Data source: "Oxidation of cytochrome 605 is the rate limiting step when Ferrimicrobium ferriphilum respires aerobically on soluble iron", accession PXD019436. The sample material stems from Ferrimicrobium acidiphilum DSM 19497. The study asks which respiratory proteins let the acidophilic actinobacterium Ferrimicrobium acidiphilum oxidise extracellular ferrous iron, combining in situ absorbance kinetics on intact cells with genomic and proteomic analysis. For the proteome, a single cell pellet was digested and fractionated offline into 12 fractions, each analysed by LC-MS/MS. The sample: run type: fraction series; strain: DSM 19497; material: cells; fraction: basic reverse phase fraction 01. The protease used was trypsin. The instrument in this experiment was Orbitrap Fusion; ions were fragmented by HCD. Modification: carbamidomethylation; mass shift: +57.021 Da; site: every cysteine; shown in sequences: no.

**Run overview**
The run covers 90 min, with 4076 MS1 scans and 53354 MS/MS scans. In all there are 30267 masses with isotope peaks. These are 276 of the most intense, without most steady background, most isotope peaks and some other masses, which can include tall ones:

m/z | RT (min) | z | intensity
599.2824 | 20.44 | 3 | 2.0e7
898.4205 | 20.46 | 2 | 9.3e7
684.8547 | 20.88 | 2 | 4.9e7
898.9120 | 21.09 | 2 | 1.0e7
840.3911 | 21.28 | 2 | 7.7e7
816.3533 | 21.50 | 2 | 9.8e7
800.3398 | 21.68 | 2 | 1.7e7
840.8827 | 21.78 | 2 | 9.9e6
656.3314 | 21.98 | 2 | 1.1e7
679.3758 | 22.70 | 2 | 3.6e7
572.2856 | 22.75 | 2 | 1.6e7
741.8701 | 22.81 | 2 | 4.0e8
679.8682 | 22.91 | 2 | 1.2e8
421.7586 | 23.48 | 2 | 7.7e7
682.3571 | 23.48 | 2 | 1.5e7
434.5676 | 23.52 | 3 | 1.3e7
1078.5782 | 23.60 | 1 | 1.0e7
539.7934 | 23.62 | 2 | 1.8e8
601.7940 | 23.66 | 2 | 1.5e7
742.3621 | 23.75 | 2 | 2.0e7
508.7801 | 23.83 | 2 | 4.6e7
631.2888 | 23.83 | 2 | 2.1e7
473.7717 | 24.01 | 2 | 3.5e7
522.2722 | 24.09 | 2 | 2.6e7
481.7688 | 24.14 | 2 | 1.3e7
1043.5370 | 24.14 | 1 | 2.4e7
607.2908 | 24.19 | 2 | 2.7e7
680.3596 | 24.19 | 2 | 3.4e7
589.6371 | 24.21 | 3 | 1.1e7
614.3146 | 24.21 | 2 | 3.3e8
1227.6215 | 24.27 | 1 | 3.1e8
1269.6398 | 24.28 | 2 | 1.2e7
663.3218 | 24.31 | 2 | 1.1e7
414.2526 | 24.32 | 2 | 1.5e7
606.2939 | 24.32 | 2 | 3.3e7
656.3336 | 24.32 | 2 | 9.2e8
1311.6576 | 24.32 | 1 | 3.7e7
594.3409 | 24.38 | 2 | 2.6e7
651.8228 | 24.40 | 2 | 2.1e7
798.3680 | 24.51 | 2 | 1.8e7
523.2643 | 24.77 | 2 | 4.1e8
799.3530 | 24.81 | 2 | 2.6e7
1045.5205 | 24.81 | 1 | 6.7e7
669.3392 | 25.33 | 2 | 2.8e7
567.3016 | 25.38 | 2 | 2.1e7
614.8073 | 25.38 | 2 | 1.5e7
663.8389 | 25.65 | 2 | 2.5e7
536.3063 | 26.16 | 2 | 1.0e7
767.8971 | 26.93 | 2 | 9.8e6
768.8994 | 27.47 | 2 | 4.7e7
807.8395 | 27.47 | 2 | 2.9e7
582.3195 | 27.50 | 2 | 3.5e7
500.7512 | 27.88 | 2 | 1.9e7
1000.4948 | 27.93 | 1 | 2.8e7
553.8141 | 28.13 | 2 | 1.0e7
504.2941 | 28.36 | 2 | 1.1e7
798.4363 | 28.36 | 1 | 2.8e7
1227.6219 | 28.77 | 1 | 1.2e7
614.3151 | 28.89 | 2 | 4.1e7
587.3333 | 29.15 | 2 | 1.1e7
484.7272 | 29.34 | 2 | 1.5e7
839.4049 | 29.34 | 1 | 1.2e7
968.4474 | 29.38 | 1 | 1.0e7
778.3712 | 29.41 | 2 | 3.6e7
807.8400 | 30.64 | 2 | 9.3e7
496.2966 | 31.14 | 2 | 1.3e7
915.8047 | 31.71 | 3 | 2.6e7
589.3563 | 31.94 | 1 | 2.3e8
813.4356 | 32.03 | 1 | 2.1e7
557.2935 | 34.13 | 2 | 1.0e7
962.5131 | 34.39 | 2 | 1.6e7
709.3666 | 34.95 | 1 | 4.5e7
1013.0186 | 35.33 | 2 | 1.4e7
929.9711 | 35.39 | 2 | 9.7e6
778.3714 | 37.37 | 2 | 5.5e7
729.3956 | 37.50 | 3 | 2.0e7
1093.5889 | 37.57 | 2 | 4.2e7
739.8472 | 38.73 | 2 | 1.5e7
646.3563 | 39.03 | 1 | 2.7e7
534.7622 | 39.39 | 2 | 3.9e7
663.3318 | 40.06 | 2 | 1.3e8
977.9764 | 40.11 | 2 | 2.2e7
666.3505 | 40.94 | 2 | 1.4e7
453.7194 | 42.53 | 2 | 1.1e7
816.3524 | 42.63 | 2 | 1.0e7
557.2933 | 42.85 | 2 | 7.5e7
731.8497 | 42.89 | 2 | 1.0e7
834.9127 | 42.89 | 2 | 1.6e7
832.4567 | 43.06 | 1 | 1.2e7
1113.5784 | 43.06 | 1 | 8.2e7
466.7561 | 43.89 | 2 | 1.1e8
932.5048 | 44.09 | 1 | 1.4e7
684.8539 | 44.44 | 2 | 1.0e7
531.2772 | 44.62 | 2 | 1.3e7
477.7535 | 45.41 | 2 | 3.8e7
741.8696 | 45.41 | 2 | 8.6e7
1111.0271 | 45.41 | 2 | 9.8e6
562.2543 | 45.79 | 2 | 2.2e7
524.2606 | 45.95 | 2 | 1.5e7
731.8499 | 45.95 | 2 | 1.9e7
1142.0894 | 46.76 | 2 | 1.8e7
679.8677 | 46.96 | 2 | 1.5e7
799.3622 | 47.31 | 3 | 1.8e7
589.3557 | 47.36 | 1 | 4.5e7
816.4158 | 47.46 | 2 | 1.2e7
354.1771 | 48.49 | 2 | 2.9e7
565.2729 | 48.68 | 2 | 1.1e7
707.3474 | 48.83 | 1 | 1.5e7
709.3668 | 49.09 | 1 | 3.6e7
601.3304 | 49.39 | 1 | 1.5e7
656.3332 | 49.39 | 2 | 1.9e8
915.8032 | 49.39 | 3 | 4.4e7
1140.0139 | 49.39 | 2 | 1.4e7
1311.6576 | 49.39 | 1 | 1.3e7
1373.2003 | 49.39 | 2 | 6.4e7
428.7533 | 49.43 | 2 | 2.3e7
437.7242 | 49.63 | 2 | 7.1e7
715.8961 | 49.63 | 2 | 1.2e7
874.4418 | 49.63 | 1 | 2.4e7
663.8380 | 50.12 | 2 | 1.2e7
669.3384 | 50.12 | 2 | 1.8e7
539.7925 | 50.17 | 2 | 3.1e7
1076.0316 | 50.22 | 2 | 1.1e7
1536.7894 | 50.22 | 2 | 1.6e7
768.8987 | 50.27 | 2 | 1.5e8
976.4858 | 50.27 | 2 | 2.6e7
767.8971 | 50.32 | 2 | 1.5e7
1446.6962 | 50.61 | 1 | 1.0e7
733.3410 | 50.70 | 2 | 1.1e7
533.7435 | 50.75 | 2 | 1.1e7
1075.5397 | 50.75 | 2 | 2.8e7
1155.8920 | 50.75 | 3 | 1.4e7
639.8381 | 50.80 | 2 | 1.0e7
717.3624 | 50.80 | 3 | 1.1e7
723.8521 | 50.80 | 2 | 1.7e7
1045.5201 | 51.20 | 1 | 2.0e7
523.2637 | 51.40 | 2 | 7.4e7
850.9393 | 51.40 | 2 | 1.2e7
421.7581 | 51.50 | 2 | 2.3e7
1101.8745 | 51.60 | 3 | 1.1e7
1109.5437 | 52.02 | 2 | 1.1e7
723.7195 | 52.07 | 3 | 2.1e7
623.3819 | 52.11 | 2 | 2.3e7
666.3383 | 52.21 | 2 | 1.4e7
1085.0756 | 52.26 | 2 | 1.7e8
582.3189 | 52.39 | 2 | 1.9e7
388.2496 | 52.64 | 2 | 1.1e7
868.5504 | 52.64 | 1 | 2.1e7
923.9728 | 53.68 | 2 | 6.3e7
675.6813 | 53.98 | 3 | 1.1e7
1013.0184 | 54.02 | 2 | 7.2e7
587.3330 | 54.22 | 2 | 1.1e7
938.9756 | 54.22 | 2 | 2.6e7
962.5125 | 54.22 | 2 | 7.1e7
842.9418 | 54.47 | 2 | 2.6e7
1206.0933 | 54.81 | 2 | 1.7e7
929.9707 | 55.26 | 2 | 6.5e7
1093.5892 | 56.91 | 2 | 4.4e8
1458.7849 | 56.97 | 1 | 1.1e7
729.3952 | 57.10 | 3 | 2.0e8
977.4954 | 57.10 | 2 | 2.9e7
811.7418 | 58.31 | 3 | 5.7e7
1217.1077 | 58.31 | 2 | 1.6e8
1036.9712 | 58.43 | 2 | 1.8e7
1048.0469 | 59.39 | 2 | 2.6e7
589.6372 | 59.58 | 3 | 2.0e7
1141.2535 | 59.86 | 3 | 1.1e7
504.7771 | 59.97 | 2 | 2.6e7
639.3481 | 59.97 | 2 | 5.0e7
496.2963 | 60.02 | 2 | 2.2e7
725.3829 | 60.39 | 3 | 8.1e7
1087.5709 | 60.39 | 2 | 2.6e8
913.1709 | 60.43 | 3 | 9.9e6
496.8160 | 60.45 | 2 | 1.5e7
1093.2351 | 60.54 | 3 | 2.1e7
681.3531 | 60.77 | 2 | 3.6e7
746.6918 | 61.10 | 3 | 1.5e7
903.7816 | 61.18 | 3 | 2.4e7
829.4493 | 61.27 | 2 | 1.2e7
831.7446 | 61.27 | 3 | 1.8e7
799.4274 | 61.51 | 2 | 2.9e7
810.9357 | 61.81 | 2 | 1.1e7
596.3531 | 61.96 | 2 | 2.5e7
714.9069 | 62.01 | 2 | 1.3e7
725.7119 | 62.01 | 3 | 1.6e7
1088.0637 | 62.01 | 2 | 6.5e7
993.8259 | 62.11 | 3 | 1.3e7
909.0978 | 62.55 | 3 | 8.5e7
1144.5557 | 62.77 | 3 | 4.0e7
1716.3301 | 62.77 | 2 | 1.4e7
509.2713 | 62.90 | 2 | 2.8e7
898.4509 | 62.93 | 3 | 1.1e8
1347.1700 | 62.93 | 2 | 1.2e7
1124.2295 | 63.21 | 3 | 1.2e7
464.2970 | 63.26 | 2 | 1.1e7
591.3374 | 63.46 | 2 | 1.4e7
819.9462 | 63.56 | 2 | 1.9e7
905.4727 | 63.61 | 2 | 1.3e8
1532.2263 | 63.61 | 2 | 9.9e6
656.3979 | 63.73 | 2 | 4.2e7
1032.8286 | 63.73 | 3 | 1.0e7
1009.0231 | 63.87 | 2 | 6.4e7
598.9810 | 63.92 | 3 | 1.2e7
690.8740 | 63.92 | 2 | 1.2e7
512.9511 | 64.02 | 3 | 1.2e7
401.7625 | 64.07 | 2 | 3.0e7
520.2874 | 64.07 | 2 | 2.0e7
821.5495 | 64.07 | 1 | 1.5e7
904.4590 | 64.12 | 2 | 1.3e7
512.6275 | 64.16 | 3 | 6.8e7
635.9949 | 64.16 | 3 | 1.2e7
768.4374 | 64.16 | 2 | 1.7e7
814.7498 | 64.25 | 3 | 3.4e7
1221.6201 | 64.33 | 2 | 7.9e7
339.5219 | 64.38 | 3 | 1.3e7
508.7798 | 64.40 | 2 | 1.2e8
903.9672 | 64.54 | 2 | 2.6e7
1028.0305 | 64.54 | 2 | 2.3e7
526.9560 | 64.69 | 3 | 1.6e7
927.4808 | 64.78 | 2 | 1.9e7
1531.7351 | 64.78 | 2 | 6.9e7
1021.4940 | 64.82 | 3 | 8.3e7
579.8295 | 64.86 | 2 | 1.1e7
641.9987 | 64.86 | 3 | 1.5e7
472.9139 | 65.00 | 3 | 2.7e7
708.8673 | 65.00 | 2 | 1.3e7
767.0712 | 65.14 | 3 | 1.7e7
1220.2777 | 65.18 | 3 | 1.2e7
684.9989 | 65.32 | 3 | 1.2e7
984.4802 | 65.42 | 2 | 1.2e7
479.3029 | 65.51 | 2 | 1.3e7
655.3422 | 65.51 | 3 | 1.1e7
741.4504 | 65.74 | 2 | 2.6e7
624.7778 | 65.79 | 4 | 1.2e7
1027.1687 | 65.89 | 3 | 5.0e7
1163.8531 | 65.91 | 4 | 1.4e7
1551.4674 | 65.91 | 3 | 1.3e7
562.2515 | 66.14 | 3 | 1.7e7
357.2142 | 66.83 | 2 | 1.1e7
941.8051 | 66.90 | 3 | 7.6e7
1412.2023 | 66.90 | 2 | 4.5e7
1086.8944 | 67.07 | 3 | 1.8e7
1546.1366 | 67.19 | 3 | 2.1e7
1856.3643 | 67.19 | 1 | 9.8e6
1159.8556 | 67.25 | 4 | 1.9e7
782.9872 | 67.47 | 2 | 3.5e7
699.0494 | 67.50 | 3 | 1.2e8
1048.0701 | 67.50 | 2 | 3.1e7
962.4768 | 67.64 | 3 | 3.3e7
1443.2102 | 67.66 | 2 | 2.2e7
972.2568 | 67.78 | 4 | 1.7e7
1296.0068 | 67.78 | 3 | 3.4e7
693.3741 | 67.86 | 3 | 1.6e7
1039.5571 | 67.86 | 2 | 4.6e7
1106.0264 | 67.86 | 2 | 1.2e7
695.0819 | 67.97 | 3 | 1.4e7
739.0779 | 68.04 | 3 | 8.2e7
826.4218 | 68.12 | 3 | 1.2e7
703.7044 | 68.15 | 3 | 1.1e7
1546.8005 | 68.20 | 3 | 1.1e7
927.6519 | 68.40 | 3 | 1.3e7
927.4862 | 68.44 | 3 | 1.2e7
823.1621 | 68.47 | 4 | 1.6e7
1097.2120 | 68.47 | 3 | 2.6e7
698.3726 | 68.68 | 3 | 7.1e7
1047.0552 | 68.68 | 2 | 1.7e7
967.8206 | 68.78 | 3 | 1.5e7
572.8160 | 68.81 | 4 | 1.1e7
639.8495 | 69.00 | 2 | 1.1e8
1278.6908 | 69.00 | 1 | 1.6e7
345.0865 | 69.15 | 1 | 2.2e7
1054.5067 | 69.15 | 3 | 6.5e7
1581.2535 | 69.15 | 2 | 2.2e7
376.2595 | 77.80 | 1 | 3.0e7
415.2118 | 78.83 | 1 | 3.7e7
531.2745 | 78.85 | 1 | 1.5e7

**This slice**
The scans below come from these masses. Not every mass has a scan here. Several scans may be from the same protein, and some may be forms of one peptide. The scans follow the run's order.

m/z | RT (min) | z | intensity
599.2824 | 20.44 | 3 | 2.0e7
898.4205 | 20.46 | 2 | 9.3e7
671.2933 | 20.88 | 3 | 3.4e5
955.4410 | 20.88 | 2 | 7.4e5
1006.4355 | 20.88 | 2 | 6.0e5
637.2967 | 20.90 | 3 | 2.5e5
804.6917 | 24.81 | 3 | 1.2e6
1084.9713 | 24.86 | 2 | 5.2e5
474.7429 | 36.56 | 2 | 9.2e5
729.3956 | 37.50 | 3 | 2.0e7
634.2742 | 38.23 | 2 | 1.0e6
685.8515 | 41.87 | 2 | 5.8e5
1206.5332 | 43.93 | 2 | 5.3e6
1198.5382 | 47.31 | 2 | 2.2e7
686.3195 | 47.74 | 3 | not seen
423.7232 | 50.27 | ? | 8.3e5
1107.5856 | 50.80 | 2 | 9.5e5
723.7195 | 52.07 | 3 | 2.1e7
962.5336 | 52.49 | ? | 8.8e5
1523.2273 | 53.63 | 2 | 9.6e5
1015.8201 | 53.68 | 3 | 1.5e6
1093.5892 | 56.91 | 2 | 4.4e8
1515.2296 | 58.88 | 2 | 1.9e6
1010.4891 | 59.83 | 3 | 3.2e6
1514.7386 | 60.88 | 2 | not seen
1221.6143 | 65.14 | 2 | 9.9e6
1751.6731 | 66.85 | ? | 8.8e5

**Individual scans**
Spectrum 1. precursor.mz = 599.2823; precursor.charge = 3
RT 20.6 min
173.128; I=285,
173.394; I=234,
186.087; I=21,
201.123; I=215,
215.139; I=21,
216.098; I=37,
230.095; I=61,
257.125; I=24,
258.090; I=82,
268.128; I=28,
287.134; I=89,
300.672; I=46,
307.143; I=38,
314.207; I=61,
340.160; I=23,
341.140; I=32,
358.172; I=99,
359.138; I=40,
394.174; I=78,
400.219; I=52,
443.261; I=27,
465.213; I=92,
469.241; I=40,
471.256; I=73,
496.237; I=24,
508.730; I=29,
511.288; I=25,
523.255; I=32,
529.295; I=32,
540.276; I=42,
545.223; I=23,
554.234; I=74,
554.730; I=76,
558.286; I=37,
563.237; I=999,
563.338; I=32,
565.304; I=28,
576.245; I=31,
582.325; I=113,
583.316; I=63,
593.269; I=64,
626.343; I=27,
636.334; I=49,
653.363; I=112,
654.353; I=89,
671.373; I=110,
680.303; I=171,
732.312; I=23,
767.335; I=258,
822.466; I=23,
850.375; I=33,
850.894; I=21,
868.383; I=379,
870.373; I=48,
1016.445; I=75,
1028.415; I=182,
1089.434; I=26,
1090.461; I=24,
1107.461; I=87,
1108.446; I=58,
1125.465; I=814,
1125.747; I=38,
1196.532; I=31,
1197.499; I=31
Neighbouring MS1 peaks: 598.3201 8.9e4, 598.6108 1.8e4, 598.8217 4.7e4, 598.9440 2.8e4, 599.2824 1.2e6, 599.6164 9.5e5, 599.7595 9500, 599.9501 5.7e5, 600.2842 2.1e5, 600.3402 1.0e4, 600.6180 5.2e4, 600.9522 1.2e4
Best candidate: TVITNAAPCTSSQASCK 99%
Fragment ions:
y2 307.143
y3 394.174
y4 465.213
y5 593.269
y6 680.303
y7 767.335
y8 868.383
y9 1028.415
y10 1125.465
y10²⁺ 563.237
b2 201.123
b3 314.207
b5 529.295
b7 671.373
y5-NH3 576.245
y8-H2O 850.375
y10-H2O 1107.461
y10-NH3 1108.446
y10-H2O²⁺ 554.234
b5-H2O 511.288
b6-H2O 582.325
b7-H2O 653.363
a2 173.128
internal NA 186.087
internal IT 215.139
internal TN 216.098
internal PC-CO 230.095
internal NAA 257.125
internal PC 258.090
internal TNA 287.134
internal TNAA 358.172
internal PCT 359.138
internal ITNA 400.219

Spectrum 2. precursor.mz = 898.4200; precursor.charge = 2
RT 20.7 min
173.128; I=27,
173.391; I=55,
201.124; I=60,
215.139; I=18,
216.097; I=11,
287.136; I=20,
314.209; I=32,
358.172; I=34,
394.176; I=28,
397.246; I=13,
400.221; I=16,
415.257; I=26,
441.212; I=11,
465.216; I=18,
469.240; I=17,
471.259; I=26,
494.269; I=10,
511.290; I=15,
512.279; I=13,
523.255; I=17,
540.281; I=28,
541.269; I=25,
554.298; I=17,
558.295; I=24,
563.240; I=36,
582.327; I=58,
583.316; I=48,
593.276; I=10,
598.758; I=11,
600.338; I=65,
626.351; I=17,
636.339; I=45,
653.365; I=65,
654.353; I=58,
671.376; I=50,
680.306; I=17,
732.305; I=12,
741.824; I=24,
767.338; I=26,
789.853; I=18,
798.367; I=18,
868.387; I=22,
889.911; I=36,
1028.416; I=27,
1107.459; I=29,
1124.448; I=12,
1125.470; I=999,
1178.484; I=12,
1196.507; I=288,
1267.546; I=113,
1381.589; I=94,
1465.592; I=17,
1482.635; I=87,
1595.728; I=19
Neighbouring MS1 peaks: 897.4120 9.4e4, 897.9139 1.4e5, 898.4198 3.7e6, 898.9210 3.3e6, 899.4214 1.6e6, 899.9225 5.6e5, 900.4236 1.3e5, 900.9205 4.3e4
Same neutral mass as scan 1, at another charge and at about the same time. Recurring here: that scan's y4, y5, y6, y7, y8, y9, y10 and y10²⁺.
Best candidate: TVITNAAPCTSSQASCK 99%
Fragment ions:
y3 394.176
y4 465.216
y5 593.276
y6 680.306
y7 767.338
y8 868.387
y9 1028.416
y10 1125.470
y10²⁺ 563.240
y11 1196.507
y11²⁺ 598.758
y12 1267.546
y13 1381.589
y14 1482.635
y14²⁺ 741.824
y15 1595.728
y15²⁺ 798.367
b2 201.124
b3 314.209
b4 415.257
b6 600.338
b7 671.376
y10-H2O 1107.459
y15-NH3²⁺ 789.853
b4-H2O 397.246
b5-H2O 511.290
b5-NH3 512.279
b6-H2O 582.327
b6-NH3 583.316
b7-H2O 653.365
b7-NH3 654.353
a2 173.128
precursor-NH3²⁺ 889.911
internal IT 215.139
internal TN 216.097
internal TNA 287.136
internal TNAA 358.172
internal ITNA 400.221

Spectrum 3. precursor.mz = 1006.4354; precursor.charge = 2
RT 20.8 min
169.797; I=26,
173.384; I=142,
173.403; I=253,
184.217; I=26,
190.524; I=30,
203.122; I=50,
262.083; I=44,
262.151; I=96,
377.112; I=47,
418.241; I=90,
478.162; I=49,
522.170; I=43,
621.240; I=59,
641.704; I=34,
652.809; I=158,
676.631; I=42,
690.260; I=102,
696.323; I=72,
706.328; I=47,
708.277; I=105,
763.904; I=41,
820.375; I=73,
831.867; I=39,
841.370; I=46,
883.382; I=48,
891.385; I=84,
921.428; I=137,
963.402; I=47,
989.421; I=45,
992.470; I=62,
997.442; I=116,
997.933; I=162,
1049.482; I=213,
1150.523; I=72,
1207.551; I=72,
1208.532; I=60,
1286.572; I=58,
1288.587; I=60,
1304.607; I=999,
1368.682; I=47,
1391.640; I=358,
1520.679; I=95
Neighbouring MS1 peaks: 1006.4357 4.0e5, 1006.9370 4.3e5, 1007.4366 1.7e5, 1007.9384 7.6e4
Best candidate: VMTCESPGTGATNCGAGVSR 99%
Fragment ions:
y2 262.151
y4 418.241
y7 706.328
y8 820.375
y9 921.428
y10 992.470
y11 1049.482
y12 1150.523
y13 1207.551
y14 1304.607
y14²⁺ 652.809
y15 1391.640
y15²⁺ 696.323
y16 1520.679
y18²⁺ 891.385
b5 621.240
b6 708.277
b9 963.402
y17-H2O²⁺ 831.867
b6-H2O 690.260
a2 203.122
precursor-H2O²⁺ 997.442
precursor-NH3²⁺ 997.933
internal CES 377.112
internal TCES 478.162
internal MTCE 522.170

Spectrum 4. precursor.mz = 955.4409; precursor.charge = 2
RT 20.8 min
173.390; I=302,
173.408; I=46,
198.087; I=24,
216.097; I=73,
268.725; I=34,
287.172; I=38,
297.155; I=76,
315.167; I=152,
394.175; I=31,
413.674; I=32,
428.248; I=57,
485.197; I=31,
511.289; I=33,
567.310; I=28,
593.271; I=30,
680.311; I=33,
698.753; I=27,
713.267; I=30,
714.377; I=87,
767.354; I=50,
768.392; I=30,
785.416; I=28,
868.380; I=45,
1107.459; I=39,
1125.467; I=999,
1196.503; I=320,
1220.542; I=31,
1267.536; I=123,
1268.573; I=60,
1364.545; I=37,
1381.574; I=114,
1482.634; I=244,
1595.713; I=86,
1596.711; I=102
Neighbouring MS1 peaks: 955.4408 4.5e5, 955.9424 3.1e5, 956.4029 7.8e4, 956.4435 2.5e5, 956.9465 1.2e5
Relative to scan 2, the neutral mass is about 114.04 Da heavier. Shared peaks include that scan's y6, y8, y10, y11, y12, y13, y14 and y15. Moved by the same mass: scan 2's b2 to 315.167 (b3 here), b3 to 428.248 (b4 here), b6 to 714.377 (b7 here), b7 to 785.416 (b8 here).
Best candidate: NTVITNAAPCTSSQASCK 99%
Fragment ions:
y3 394.175
y5 593.271
y6 680.311
y8 868.380
y10 1125.467
y11 1196.503
y12 1267.536
y13 1381.574
y14 1482.634
y15 1595.713
b2 216.097
b3 315.167
b4 428.248
b7 714.377
b8 785.416
y10-H2O 1107.459
y13-NH3 1364.545
b2-H2O 198.087
b3-H2O 297.155
b5-H2O 511.289
b8-NH3 768.392
a3 287.172
y15 iso1 1596.711

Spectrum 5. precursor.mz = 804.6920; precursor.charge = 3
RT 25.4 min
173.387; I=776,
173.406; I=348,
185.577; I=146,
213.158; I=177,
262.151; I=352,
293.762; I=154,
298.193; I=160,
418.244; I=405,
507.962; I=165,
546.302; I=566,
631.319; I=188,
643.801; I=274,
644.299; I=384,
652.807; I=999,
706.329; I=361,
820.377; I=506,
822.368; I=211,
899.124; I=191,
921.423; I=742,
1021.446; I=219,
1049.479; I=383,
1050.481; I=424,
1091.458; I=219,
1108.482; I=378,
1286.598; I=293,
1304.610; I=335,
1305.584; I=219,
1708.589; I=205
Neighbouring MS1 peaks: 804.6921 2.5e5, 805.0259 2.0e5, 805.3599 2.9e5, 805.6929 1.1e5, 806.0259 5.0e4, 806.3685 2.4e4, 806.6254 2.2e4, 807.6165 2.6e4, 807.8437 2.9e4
Relative to scan 3, this peptide measures about 400.20 Da heavier. Recurring here: that scan's y2, y4, y7, y8, y9, y11, y14 and y14²⁺. Moved by the same mass: that scan's b5 to 1021.446 (b9 here), b6 to 1108.482 (b10 here).
Best candidate: LVN(deam)GVM(ox)TCESPGTGATNCGAGVSR 85%
Fragment ions:
y2 262.151
y4 418.244
y6 546.302
y7 706.329
y8 820.377
y9 921.423
y11 1049.479
y14 1304.610
y14²⁺ 652.807
b2 213.158
b6 631.319
b9 1021.446
b10 1108.482
y14-H2O 1286.598
y14-H2O²⁺ 643.801
y14-NH3²⁺ 644.299
b10-NH3 1091.458
y11 iso1 1050.481

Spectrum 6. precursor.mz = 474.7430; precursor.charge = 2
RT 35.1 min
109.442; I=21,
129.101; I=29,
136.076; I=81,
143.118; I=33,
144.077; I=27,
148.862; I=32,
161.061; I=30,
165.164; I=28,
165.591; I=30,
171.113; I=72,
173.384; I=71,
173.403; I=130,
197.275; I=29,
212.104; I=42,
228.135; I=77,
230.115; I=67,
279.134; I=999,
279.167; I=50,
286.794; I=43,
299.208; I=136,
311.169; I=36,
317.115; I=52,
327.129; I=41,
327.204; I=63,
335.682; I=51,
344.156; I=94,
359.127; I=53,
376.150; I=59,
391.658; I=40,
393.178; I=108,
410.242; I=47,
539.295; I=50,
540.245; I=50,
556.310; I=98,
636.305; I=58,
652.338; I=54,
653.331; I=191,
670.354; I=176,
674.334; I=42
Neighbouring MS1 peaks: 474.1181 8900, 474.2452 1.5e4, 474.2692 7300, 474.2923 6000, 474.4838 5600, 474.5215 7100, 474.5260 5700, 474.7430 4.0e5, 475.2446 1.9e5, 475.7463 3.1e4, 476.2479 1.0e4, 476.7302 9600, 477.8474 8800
Best candidate: LGGVTQNPY 98%
Fragment ions:
y2 279.134
y3 393.178
b2 171.113
b3 228.135
b4 327.204
b6 556.310
b7 670.354
y3-NH3 376.150
b5-H2O 410.242
b7-H2O 652.338
b7-NH3 653.331
a2 143.118
a4 299.208
internal NP 212.104
internal TQ 230.115
internal TQN 344.156
Y immonium 136.076

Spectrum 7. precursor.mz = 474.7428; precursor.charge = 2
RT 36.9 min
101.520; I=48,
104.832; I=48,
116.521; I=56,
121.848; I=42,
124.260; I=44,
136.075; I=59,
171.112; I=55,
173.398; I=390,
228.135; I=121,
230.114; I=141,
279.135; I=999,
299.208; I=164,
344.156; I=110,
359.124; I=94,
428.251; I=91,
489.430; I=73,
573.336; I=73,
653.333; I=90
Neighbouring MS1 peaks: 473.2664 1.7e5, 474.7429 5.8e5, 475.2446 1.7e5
The same precursor as scan 6, but 2 min later. The peaks in common include that scan's b2, b3 and y2.
Best candidate: LGGVTQNPY 99%
Fragment ions:
y2 279.135
b2 171.112
b3 228.135
b5 428.251
b7-NH3 653.333
internal TQ 230.114
internal TQN 344.156
Y immonium 136.075

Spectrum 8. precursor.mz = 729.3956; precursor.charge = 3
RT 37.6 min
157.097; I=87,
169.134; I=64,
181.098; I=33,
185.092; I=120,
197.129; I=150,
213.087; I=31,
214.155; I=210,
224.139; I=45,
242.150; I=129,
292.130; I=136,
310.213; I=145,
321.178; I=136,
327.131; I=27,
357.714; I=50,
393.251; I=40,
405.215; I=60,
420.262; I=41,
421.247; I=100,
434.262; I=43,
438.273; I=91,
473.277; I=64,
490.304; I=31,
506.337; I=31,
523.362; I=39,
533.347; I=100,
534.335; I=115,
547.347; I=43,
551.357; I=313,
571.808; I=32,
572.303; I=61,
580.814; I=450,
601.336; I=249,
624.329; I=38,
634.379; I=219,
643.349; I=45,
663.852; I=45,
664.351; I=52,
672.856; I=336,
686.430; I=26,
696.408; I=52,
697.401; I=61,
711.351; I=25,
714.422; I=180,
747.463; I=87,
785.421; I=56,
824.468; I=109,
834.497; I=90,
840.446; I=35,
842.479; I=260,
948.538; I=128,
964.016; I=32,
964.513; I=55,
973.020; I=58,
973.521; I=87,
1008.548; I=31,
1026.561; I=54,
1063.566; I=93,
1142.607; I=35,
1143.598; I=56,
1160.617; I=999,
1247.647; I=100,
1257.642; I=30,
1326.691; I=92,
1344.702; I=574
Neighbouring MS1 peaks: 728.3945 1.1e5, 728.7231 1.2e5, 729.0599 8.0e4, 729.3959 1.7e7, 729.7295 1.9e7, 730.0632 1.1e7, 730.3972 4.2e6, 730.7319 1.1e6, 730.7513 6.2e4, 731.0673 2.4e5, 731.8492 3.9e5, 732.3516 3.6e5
Best candidate: QLPVIYQPSPDNSISLISSK 99%
Fragment ions:
y3 321.178
y4 434.262
y5 547.347
y6 634.379
y7 747.463
y8 834.497
y9 948.538
y10 1063.566
y11 1160.617
y11²⁺ 580.814
y12 1247.647
y12²⁺ 624.329
y13 1344.702
y13²⁺ 672.856
y18²⁺ 973.020
b2 242.150
b4 438.273
b5 551.357
b6 714.422
b7 842.479
b9 1026.561
y11-H2O 1142.607
y11-NH3 1143.598
y11-H2O²⁺ 571.808
y11-NH3²⁺ 572.303
y13-H2O 1326.691
y13-H2O²⁺ 663.852
y18-H2O²⁺ 964.016
y18-NH3²⁺ 964.513
b2-H2O 224.139
b4-H2O 420.262
b4-NH3 421.247
b5-H2O 533.347
b5-NH3 534.335
b6-H2O 696.408
b7-H2O 824.468
b9-H2O 1008.548
a2 214.155
a5 523.362
a6 686.430
internal PS-CO 157.097
internal PV-CO 169.134
internal PS 185.092
internal PV 197.129
internal PD 213.087
internal YQ 292.130
internal LPV 310.213
internal PDN 327.131
internal IYQ 405.215
internal PVIY 473.277
internal PVIYQ 601.336
y13-H2O²⁺ iso1 664.351
y18²⁺ iso1 973.521

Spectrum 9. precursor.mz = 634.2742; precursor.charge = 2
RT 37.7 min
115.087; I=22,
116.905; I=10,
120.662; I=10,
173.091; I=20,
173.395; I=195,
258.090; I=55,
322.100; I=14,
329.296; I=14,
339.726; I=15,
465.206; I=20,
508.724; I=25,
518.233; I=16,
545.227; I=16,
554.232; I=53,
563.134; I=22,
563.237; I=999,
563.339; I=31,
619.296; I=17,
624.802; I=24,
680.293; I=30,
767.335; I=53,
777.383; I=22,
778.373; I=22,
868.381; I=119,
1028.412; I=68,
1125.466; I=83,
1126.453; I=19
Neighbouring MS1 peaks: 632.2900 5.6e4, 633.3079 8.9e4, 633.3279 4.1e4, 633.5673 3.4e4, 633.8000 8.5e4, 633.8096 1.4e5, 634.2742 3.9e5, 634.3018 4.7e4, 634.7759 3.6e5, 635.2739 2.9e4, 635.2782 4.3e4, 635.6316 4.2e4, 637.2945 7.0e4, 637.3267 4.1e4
Compared with scan 1, this peptide measures about 528.29 Da lighter. Shared peaks include scan 1's y7, y8, y9, y10 and y10²⁺.
Best candidate: AAPCTSSQASCK 99%
Fragment ions:
y7 767.335
y8 868.381
y9 1028.412
y10 1125.466
y10²⁺ 563.237
y10-H2O²⁺ 554.232
a2 115.087
internal PC 258.090

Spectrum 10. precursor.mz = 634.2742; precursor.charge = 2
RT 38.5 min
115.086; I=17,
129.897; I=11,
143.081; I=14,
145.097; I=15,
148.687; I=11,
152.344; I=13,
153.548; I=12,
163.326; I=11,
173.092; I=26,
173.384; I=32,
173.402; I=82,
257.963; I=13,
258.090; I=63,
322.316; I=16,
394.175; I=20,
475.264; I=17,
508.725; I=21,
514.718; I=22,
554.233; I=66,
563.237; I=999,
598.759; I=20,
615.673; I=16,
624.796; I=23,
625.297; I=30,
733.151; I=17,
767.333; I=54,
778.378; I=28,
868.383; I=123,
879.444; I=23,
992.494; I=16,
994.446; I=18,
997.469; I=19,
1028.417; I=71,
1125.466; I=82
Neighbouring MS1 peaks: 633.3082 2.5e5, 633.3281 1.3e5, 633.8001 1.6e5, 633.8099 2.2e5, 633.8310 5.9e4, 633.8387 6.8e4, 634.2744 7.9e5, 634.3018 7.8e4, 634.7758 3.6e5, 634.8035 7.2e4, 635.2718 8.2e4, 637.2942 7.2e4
Same precursor as scan 9. The peaks in common include scan 9's y7, y8, y9, y10 and y10²⁺.
Best candidate: AAPCTSSQASCK 99%
Fragment ions:
y3 394.175
y7 767.333
y8 868.383
y9 1028.417
y10 1125.466
y10²⁺ 563.237
y11²⁺ 598.759
b2 143.081
y10-H2O²⁺ 554.233
a2 115.086
internal PC 258.090

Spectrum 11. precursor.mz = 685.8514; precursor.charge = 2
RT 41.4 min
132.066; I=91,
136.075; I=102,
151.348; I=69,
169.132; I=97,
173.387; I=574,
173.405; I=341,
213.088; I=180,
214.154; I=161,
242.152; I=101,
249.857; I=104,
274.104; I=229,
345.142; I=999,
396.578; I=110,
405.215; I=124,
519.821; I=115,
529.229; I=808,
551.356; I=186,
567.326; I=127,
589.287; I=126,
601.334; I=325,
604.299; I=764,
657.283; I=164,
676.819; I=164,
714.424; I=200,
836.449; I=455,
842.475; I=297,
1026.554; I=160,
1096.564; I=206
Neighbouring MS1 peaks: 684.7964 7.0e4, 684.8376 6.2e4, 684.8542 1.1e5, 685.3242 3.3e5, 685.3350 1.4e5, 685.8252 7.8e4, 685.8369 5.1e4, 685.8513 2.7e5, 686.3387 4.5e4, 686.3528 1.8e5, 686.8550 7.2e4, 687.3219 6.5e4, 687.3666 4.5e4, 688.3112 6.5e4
Relative to scan 8, the neutral mass is about 815.48 Da lighter. Shared peaks include scan 8's b2, b5, b6, b7 and b9. Moved by the same mass: that scan's y11 to 345.142 (y3 here), y13 to 529.229 (y5 here).
Best candidate: QLPVIYQPSPDN 85%
Fragment ions:
y3 345.142
y5 529.229
y6 657.283
b2 242.152
b5 551.356
b6 714.424
b7 842.475
b9 1026.554
a2 214.154
internal PD 213.088
internal IYQ 405.215
internal PVIYQ 601.334
Y immonium 136.075

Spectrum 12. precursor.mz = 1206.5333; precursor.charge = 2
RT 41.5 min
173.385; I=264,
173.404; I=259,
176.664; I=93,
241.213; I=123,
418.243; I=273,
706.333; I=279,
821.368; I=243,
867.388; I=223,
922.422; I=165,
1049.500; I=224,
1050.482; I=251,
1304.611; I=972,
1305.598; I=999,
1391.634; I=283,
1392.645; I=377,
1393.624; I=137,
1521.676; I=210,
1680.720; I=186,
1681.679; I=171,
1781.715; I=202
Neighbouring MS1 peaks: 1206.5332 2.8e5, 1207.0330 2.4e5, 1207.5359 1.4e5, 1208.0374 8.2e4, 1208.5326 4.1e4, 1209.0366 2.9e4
Compared with scan 3, the neutral mass is about 400.20 Da heavier. Recurring here: that scan's y4 and y7. Shifted by that mass: that scan's y10 to 1392.645 (y15 here).
Best candidate: LVNGVM(ox)TCESPGTGATN(deam)CGAGVSR 90%
Fragment ions:
y4 418.243
y7 706.333
y8 821.368
y9 922.422
y11 1050.482
y14 1305.598
y15 1392.645
y16 1521.676
y17 1681.679

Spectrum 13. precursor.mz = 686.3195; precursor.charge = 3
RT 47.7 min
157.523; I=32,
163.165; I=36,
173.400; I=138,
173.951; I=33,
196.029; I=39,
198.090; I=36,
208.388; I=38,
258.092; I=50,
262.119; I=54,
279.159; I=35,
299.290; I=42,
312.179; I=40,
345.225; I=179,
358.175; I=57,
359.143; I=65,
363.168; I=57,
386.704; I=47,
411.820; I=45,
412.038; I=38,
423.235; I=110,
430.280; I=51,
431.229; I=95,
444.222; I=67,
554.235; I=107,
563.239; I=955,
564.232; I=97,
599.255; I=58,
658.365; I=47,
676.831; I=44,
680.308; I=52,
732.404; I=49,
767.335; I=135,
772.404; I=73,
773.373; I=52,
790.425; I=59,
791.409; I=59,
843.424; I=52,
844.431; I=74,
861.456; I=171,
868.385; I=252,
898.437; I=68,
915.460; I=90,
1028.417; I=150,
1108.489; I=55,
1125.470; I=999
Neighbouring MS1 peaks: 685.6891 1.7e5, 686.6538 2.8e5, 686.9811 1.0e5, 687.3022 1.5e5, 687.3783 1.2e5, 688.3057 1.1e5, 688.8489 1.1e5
Compared with scan 4, the neutral mass is about 147.07 Da heavier. Shared peaks include that scan's y6, y8 and y10. Moved by the same mass: that scan's b2 to 363.168 (b3 here), b7 to 861.456 (b8 here).
Best candidate: FNTVITNAAPCTSSQASCK 90%
Fragment ions:
y6 680.308
y7 767.335
y8 868.385
y9 1028.417
y10 1125.470
y10²⁺ 563.239
b2 262.119
b3 363.168
b8 861.456
y10-H2O²⁺ 554.235
b4-H2O 444.222
b6-H2O 658.365
b7-H2O 772.404
b8-NH3 844.431
b9-NH3 915.460
internal PC 258.092
internal TNAA 358.175

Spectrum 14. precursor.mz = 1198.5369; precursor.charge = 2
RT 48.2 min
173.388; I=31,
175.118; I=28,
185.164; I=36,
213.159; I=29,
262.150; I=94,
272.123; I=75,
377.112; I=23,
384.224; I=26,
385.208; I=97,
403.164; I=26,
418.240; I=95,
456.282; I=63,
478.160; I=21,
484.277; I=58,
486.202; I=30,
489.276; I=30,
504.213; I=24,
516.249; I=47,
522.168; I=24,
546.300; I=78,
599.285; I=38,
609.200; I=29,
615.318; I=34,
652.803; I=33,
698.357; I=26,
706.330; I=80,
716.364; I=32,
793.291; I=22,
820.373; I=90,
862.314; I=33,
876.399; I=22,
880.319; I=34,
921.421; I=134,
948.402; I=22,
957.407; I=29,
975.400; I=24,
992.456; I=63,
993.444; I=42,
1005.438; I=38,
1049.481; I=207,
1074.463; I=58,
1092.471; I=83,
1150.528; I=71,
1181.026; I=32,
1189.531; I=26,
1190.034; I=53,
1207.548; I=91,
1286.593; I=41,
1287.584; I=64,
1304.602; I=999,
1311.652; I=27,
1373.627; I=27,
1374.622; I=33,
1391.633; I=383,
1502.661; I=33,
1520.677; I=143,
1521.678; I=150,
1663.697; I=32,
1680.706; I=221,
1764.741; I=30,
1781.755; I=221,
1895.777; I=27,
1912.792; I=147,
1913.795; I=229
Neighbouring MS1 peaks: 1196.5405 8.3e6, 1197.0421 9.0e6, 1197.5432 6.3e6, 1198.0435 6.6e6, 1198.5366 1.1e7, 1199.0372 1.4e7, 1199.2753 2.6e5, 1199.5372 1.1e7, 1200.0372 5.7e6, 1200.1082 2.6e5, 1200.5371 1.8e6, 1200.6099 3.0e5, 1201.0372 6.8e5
Against scan 5, this peptide measures about 15.99 Da lighter. Shared peaks include that scan's y4, y6, y7, y8, y9, y11, y14 and y14²⁺. Shifted by that mass: scan 5's b6 to 615.318, b9 to 1005.438, b10 to 1092.471.
Best candidate: LVN(deam)GVMTCESPGTGATNCGAGVSR 95%
Fragment ions:
y1 175.118
y2 262.150
y4 418.240
y5 489.276
y6 546.300
y7 706.330
y8 820.373
y9 921.421
y10 992.456
y11 1049.481
y12 1150.528
y13 1207.548
y14 1304.602
y14²⁺ 652.803
y15 1391.633
y16 1520.677
y17 1680.706
y18 1781.755
y19 1912.792
b2 213.159
b4 385.208
b5 484.277
b6 615.318
b7 716.364
b8 876.399
b9 1005.438
b10 1092.471
b11 1189.531
y14-H2O 1286.593
y14-NH3 1287.584
y15-H2O 1373.627
y16-H2O 1502.661
y18-NH3 1764.741
y19-NH3 1895.777
b7-H2O 698.357
b10-H2O 1074.463
a2 185.164
a5 456.282
internal VN(deam)G 272.123
internal CES 377.112
internal N(deam)GVM 403.164
internal TCES 478.160
internal MTCE 522.168
y15-H2O iso1 1374.622
y16 iso1 1521.678
y19 iso1 1913.795

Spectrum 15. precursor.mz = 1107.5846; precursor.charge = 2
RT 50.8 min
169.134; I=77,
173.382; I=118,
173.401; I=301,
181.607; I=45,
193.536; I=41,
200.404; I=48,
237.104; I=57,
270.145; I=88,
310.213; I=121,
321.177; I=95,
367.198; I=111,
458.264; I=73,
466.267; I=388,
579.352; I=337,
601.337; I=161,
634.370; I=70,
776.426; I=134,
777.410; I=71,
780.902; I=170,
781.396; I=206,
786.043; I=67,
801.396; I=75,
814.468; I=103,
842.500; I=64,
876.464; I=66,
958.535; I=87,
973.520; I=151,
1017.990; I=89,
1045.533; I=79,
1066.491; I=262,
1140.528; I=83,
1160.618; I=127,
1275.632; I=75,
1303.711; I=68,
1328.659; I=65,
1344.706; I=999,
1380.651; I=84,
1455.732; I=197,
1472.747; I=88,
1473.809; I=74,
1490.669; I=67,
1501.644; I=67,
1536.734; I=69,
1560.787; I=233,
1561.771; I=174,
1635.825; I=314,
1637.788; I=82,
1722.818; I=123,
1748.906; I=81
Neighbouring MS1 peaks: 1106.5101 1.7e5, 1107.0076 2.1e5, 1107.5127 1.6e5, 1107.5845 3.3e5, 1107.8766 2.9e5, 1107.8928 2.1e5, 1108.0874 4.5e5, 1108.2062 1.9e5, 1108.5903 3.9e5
Best candidate: (fo)-QLPVIYQPSPDNSISLISSK 40%
Fragment ions:
y3 321.177
y11 1160.618
y13 1344.706
y15 1635.825
y16 1748.906
b2 270.145
b3 367.198
b4 466.267
b5 579.352
y14-NH3 1455.732
internal LPV 310.213
internal PVIYQ 601.337

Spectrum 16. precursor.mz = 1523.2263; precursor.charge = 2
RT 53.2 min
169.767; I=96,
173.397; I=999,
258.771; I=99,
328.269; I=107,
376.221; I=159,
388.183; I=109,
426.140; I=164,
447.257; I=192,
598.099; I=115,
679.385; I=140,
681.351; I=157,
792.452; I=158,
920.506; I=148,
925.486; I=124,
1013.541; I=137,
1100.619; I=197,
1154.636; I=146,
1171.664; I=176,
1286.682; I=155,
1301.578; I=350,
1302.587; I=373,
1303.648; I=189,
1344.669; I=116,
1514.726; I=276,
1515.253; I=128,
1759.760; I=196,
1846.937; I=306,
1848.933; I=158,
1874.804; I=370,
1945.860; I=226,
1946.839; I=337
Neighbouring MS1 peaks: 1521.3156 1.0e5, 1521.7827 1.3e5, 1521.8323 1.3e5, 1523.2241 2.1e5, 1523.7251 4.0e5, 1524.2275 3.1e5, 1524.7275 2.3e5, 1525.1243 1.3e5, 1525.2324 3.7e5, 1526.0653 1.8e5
Best candidate: GLALNLNLQYAN(deam)GNTSVTQEM(ox)DAYASAAK 85%
Fragment ions:
y4 376.221
y5 447.257
y7 681.351
y12 1301.578
y17 1759.760
y18 1874.804
y19 1945.860
b10 1100.619
b11 1171.664
b12 1286.682
b7-NH3 679.385
b8-NH3 792.452
b9-NH3 920.506
b11-NH3 1154.636
precursor-NH3²⁺ 1514.726
y12 iso1 1302.587

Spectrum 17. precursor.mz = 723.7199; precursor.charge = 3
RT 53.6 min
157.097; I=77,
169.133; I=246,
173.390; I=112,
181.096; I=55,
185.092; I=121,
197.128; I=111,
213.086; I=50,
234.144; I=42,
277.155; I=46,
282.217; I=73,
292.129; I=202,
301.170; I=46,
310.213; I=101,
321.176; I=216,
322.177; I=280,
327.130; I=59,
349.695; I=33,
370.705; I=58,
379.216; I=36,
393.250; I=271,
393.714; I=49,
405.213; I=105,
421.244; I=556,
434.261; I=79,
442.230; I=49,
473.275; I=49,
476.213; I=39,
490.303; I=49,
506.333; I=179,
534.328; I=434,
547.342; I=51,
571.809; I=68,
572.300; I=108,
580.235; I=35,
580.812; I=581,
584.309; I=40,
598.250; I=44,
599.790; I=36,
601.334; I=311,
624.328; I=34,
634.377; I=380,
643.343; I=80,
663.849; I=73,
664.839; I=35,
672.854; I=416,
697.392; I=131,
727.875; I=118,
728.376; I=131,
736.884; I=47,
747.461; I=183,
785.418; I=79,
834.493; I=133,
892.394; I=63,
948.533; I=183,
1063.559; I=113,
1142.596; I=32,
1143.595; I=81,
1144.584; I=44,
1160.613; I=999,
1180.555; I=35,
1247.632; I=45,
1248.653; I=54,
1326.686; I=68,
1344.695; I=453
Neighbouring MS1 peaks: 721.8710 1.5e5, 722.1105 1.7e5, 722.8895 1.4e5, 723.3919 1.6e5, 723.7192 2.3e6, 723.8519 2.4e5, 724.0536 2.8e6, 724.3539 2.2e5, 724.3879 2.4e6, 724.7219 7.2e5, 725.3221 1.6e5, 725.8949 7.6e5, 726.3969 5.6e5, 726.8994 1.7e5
Compared with scan 8, this peptide measures about 17.03 Da lighter. Shared peaks include scan 8's y8, y9, y10, y11, y11²⁺, y12²⁺, y13 and y13²⁺. Shifted by that mass: that scan's b4 to 421.244, b5 to 534.328, b6 to 697.392.
Best candidate: (pyro)-QLPVIYQPSPDNSISLISSK 99%
Fragment ions:
y2 234.144
y3 321.176
y4 434.261
y5 547.342
y6 634.377
y7 747.461
y8 834.493
y9 948.533
y10 1063.559
y11 1160.613
y11²⁺ 580.812
y12²⁺ 624.328
y13 1344.695
y13²⁺ 672.854
y14²⁺ 736.884
b3 322.177
b4 421.244
b5 534.328
b6 697.392
y11-H2O 1142.596
y11-NH3 1143.595
y11-H2O²⁺ 571.809
y11-NH3²⁺ 572.300
y13-H2O 1326.686
y13-H2O²⁺ 663.849
y14-H2O²⁺ 727.875
y14-NH3²⁺ 728.376
a2 197.128
a4 393.250
a5 506.333
internal PS-CO 157.097
internal PS 185.092
internal PD 213.086
internal IY 277.155
internal YQ 292.129
internal LPV 310.213
internal PDN 327.130
internal IYQ 405.213
internal PVIY 473.275
internal YQPS 476.213
internal PSPDNS 598.250
internal PVIYQ 601.334

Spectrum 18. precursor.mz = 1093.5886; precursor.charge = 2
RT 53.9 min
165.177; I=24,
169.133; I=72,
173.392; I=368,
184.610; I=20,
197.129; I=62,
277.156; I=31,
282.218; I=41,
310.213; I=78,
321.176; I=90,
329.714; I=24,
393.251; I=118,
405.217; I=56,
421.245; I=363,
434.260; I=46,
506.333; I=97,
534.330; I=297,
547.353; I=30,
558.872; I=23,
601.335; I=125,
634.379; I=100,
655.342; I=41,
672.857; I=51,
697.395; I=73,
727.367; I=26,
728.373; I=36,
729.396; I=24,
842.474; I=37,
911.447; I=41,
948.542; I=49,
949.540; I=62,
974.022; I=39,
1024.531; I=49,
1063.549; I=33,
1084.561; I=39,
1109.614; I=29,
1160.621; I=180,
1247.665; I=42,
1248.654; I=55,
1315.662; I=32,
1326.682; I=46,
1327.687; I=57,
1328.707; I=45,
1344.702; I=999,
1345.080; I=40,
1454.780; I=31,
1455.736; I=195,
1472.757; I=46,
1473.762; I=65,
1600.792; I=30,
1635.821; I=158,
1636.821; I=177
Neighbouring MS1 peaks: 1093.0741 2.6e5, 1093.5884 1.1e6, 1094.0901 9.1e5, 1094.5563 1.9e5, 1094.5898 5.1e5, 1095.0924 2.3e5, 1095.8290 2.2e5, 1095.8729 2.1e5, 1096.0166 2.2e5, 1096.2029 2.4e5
The same neutral mass as scan 8, at another charge, but 16 min later. Recurring here: scan 8's y5, y6, y9, y10, y11, y12, y13 and y13²⁺.
Best candidate: QLPVIYQPSPDNSISLISSK 99%
Fragment ions:
y3 321.176
y4 434.260
y5 547.353
y6 634.379
y9 948.542
y10 1063.549
y11 1160.621
y12 1247.665
y13 1344.702
y13²⁺ 672.857
y14 1472.757
y15 1635.821
b7 842.474
y13-H2O 1326.682
y13-NH3 1327.687
y14-NH3 1455.736
y14-NH3²⁺ 728.373
b4-NH3 421.245
b5-NH3 534.330
b6-NH3 697.395
internal PV-CO 169.133
internal PV 197.129
internal IY 277.156
internal LPV 310.213
internal PVIYQ 601.335
y14 iso1 1473.762
y15 iso1 1636.821

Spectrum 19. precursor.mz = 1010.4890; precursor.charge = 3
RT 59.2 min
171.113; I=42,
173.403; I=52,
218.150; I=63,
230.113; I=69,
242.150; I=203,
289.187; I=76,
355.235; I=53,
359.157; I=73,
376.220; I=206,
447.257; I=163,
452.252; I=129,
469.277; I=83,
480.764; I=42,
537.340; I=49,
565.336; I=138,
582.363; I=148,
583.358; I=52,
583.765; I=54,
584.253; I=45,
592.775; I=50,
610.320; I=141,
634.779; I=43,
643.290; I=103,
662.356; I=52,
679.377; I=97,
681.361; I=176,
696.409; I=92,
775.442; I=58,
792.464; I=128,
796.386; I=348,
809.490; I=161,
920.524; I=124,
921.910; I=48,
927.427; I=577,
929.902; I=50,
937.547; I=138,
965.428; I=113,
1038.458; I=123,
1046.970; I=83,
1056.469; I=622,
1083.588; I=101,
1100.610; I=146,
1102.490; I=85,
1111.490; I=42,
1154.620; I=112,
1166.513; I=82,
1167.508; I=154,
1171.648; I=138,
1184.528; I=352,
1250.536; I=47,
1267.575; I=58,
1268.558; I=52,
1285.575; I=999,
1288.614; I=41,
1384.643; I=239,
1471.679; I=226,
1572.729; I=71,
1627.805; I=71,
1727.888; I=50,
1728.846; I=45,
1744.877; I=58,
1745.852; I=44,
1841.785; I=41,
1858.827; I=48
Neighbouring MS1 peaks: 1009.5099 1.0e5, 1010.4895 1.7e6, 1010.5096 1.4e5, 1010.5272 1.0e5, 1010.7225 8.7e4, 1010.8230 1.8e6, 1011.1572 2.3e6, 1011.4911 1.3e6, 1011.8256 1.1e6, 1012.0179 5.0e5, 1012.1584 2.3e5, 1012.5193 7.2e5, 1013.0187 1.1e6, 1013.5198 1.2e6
Compared with scan 16, this peptide measures about 15.99 Da lighter. Shared peaks include scan 16's b10, b11, y4, y5 and y7. Moved by the same mass: scan 16's y12 to 1285.575, y18 to 1858.827.
Best candidate: GLALNLNLQYAN(deam)GNTSVTQEMDAYASAAK 70% or GLALNLNLQYANGN(deam)TSVTQEMDAYASAAK 25%
Localization is not certain.
Fragment ions (best match):
y2 218.150
y3 289.187
y4 376.220
y5 447.257
y6 610.320
y7 681.361
y8 796.386
y9 927.427
y10 1056.469
y11 1184.528
y12 1285.575
y12²⁺ 643.290
y13 1384.643
y14 1471.679
y15 1572.729
y18 1858.827
y18²⁺ 929.902
y19²⁺ 965.428
y20²⁺ 1046.970
b2 171.113
b3 242.150
b4 355.235
b5 469.277
b6 582.363
b7 696.409
b8 809.490
b9 937.547
b10 1100.610
b11 1171.648
b17 1744.877
y10-H2O 1038.458
y11-H2O 1166.513
y11-NH3 1167.508
y11-H2O²⁺ 583.765
y11-NH3²⁺ 584.253
y12-H2O 1267.575
y12-NH3 1268.558
y12-NH3²⁺ 634.779
y18-NH3 1841.785
b5-NH3 452.252
b6-NH3 565.336
b7-NH3 679.377
b8-NH3 792.464
b9-NH3 920.524
b10-NH3 1083.588
b11-NH3 1154.620
b16-H2O 1627.805
internal TQ 230.113
internal TQE 359.157

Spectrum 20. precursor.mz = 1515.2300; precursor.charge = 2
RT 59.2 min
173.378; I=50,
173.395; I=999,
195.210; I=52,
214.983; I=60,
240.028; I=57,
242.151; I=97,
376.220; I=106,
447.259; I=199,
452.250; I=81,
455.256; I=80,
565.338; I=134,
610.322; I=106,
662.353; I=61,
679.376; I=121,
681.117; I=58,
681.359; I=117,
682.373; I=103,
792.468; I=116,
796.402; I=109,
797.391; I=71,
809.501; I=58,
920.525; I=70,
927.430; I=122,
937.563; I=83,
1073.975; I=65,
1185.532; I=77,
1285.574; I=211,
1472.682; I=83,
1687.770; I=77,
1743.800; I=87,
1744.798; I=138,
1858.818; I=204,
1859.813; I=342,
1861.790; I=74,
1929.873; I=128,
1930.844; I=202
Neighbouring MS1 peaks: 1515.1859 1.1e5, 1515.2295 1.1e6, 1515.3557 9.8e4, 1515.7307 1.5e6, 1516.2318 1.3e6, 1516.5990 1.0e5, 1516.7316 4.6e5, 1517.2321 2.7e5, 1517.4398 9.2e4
Compared with scan 16, the neutral mass is about 15.99 Da lighter. Recurring here: that scan's y4, y5 and y7. Shifted by that mass: scan 16's y12 to 1285.574, y17 to 1743.800, y18 to 1858.818, y19 to 1929.873.
Best candidate: GLALNLNLQYAN(deam)GNTSVTQEMDAYASAAK 55% or GLALNLNLQYANGNTSVTQ(deam)EMDAYASAAK 15% or GLALNLNLQYANGN(deam)TSVTQEMDAYASAAK 10%
Localization is not certain.
Fragment ions (best match):
y4 376.220
y5 447.259
y6 610.322
y7 681.359
y9 927.430
y12 1285.574
y17 1743.800
y18 1858.818
y19 1929.873
b3 242.151
b8 809.501
b9 937.563
b5-NH3 452.250
b6-NH3 565.338
b7-NH3 679.376
b8-NH3 792.468
b9-NH3 920.525
y17 iso1 1744.798
y18 iso1 1859.813

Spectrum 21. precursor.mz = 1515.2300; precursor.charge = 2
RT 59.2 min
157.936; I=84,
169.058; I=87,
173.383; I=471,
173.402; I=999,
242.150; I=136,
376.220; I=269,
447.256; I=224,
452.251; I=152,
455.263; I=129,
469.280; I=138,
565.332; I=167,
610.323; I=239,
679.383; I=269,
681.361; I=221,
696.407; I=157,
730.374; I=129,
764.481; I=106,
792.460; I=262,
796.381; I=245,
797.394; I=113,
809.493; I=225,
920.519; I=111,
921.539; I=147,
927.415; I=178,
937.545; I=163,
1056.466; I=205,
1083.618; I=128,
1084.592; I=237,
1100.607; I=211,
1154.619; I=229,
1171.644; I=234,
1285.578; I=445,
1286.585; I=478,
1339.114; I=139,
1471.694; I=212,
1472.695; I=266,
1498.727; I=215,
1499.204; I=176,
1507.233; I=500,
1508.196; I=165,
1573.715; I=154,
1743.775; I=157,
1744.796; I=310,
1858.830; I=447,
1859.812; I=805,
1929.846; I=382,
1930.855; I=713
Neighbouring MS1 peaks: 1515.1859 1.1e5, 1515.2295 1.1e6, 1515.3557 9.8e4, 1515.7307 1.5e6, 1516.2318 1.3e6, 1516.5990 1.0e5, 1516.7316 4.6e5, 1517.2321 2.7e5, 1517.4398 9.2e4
Against scan 16, this peptide measures about 15.99 Da lighter. Shared peaks include that scan's b10, b11, y4, y5 and y7. Moved by the same mass: scan 16's y12 to 1285.578, y17 to 1743.775, y18 to 1858.830, y19 to 1929.846.
Best candidate: GLALNLNLQYAN(deam)GNTSVTQEMDAYASAAK 70% or GLALNLNLQYANGN(deam)TSVTQEMDAYASAAK 15%
Localization is not certain.
Fragment ions (best match):
y4 376.220
y5 447.256
y6 610.323
y7 681.361
y8 796.381
y9 927.415
y10 1056.466
y12 1285.578
y14 1471.694
y17 1743.775
y18 1858.830
y19 1929.846
b3 242.150
b5 469.280
b7 696.407
b8 809.493
b9 937.545
b10 1100.607
b11 1171.644
b5-NH3 452.251
b6-NH3 565.332
b7-NH3 679.383
b8-NH3 792.460
b9-NH3 920.519
b11-NH3 1154.619
internal LNLN 455.263
y12 iso1 1286.585
y14 iso1 1472.695
y19 iso1 1930.855

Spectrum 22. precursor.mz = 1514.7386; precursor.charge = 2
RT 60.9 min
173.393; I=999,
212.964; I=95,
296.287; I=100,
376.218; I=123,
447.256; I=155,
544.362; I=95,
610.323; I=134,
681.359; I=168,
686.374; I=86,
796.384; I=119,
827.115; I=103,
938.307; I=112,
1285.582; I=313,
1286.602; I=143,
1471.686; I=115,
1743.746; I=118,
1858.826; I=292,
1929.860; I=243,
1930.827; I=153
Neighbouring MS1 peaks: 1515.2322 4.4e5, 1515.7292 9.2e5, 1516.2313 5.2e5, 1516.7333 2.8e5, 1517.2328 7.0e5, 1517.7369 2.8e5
Compared with scan 16, the neutral mass is about 16.98 Da lighter. Recurring here: that scan's y4, y5 and y7.
Best candidate: GLALNLNLQYANGNTSVTQEMDAYASAAK 90%
Fragment ions:
y4 376.218
y5 447.256
y6 610.323
y7 681.359
y8 796.384
y12 1285.582
y14 1471.686

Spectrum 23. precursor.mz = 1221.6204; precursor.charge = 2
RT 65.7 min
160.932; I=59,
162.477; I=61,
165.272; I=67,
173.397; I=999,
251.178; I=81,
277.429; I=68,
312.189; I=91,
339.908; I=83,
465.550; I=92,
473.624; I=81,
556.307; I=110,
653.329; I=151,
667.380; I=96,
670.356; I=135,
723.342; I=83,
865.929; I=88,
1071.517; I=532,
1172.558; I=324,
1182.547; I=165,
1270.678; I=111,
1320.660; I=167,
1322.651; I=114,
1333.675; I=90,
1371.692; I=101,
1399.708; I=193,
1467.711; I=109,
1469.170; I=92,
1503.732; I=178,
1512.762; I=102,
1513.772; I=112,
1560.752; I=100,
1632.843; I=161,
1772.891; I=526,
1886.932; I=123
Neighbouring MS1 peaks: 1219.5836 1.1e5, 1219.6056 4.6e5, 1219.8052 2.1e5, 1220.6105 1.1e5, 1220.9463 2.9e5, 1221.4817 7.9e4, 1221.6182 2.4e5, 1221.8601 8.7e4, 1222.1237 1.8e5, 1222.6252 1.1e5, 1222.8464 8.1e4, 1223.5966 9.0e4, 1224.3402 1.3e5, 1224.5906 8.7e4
Relative to scan 6, this peptide measures about 1493.75 Da heavier. The peaks in common include that scan's b6 and b7. Moved by the same mass: that scan's y2 to 1772.891 (y14 here), y3 to 1886.932 (y15 here).
Best candidate: LGGVTQNPYLNLTPETWYFTK 90%
Fragment ions:
y8 1071.517
y9 1172.558
y11 1399.708
y12 1512.762
y14 1772.891
y15 1886.932
b6 556.307
b7 670.356
b12 1270.678
b7-NH3 653.329
y12 iso1 1513.772

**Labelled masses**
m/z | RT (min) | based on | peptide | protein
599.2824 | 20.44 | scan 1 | TVITNAAPCTSSQASCK | oppA
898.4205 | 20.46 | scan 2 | TVITNAAPCTSSQASCK | oppA
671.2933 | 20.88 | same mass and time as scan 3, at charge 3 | VMTCESPGTGATNCGAGVSR | oppA
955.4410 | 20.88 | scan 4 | NTVITNAAPCTSSQASCK | oppA
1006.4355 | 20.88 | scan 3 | VMTCESPGTGATNCGAGVSR | oppA
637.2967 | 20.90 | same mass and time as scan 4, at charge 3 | NTVITNAAPCTSSQASCK | oppA
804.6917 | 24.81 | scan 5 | LVN(deam)GVM(ox)TCESPGTGATNCGAGVSR | oppA
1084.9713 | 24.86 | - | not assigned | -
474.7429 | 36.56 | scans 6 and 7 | LGGVTQNPY | oppA
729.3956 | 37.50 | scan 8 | QLPVIYQPSPDNSISLISSK | oppA
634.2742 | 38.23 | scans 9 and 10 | AAPCTSSQASCK | oppA
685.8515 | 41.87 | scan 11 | QLPVIYQPSPDN | oppA
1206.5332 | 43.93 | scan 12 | LVNGVM(ox)TCESPGTGATN(deam)CGAGVSR | oppA
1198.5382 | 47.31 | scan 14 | LVN(deam)GVMTCESPGTGATNCGAGVSR | oppA
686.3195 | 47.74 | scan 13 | FNTVITNAAPCTSSQASCK | oppA
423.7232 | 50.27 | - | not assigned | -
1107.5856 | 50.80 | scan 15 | (fo)-QLPVIYQPSPDNSISLISSK (only a guess) | oppA, if the peptide is right
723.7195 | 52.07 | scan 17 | (pyro)-QLPVIYQPSPDNSISLISSK | oppA
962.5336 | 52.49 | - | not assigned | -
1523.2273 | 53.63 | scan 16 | GLALNLNLQYAN(deam)GNTSVTQEM(ox)DAYASAAK | oppA
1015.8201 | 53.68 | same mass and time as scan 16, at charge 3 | GLALNLNLQYAN(deam)GNTSVTQEM(ox)DAYASAAK | oppA
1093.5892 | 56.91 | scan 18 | QLPVIYQPSPDNSISLISSK | oppA
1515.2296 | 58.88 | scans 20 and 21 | GLALNLNLQYAN(deam)GNTSVTQEMDAYASAAK (site uncertain) | oppA
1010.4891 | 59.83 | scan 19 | GLALNLNLQYAN(deam)GNTSVTQEMDAYASAAK (site uncertain) | oppA
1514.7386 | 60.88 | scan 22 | GLALNLNLQYANGNTSVTQEMDAYASAAK | oppA
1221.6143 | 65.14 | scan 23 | LGGVTQNPYLNLTPETWYFTK | oppA
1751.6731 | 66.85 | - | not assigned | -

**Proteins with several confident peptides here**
- Scans 1, 2, 3, 4, 5, 6, 7, 8, 9, 10, 11, 12, 13, 14, 16, 17, 18, 19, 20, 21, 22 and 23: 11 peptides of Periplasmic oligopeptide-binding protein (oppA, A0A0D8FXN5). These scans cover residues 436-488, 501-519 and 586-626 of its 626 residues. Scan 15 may belong here too.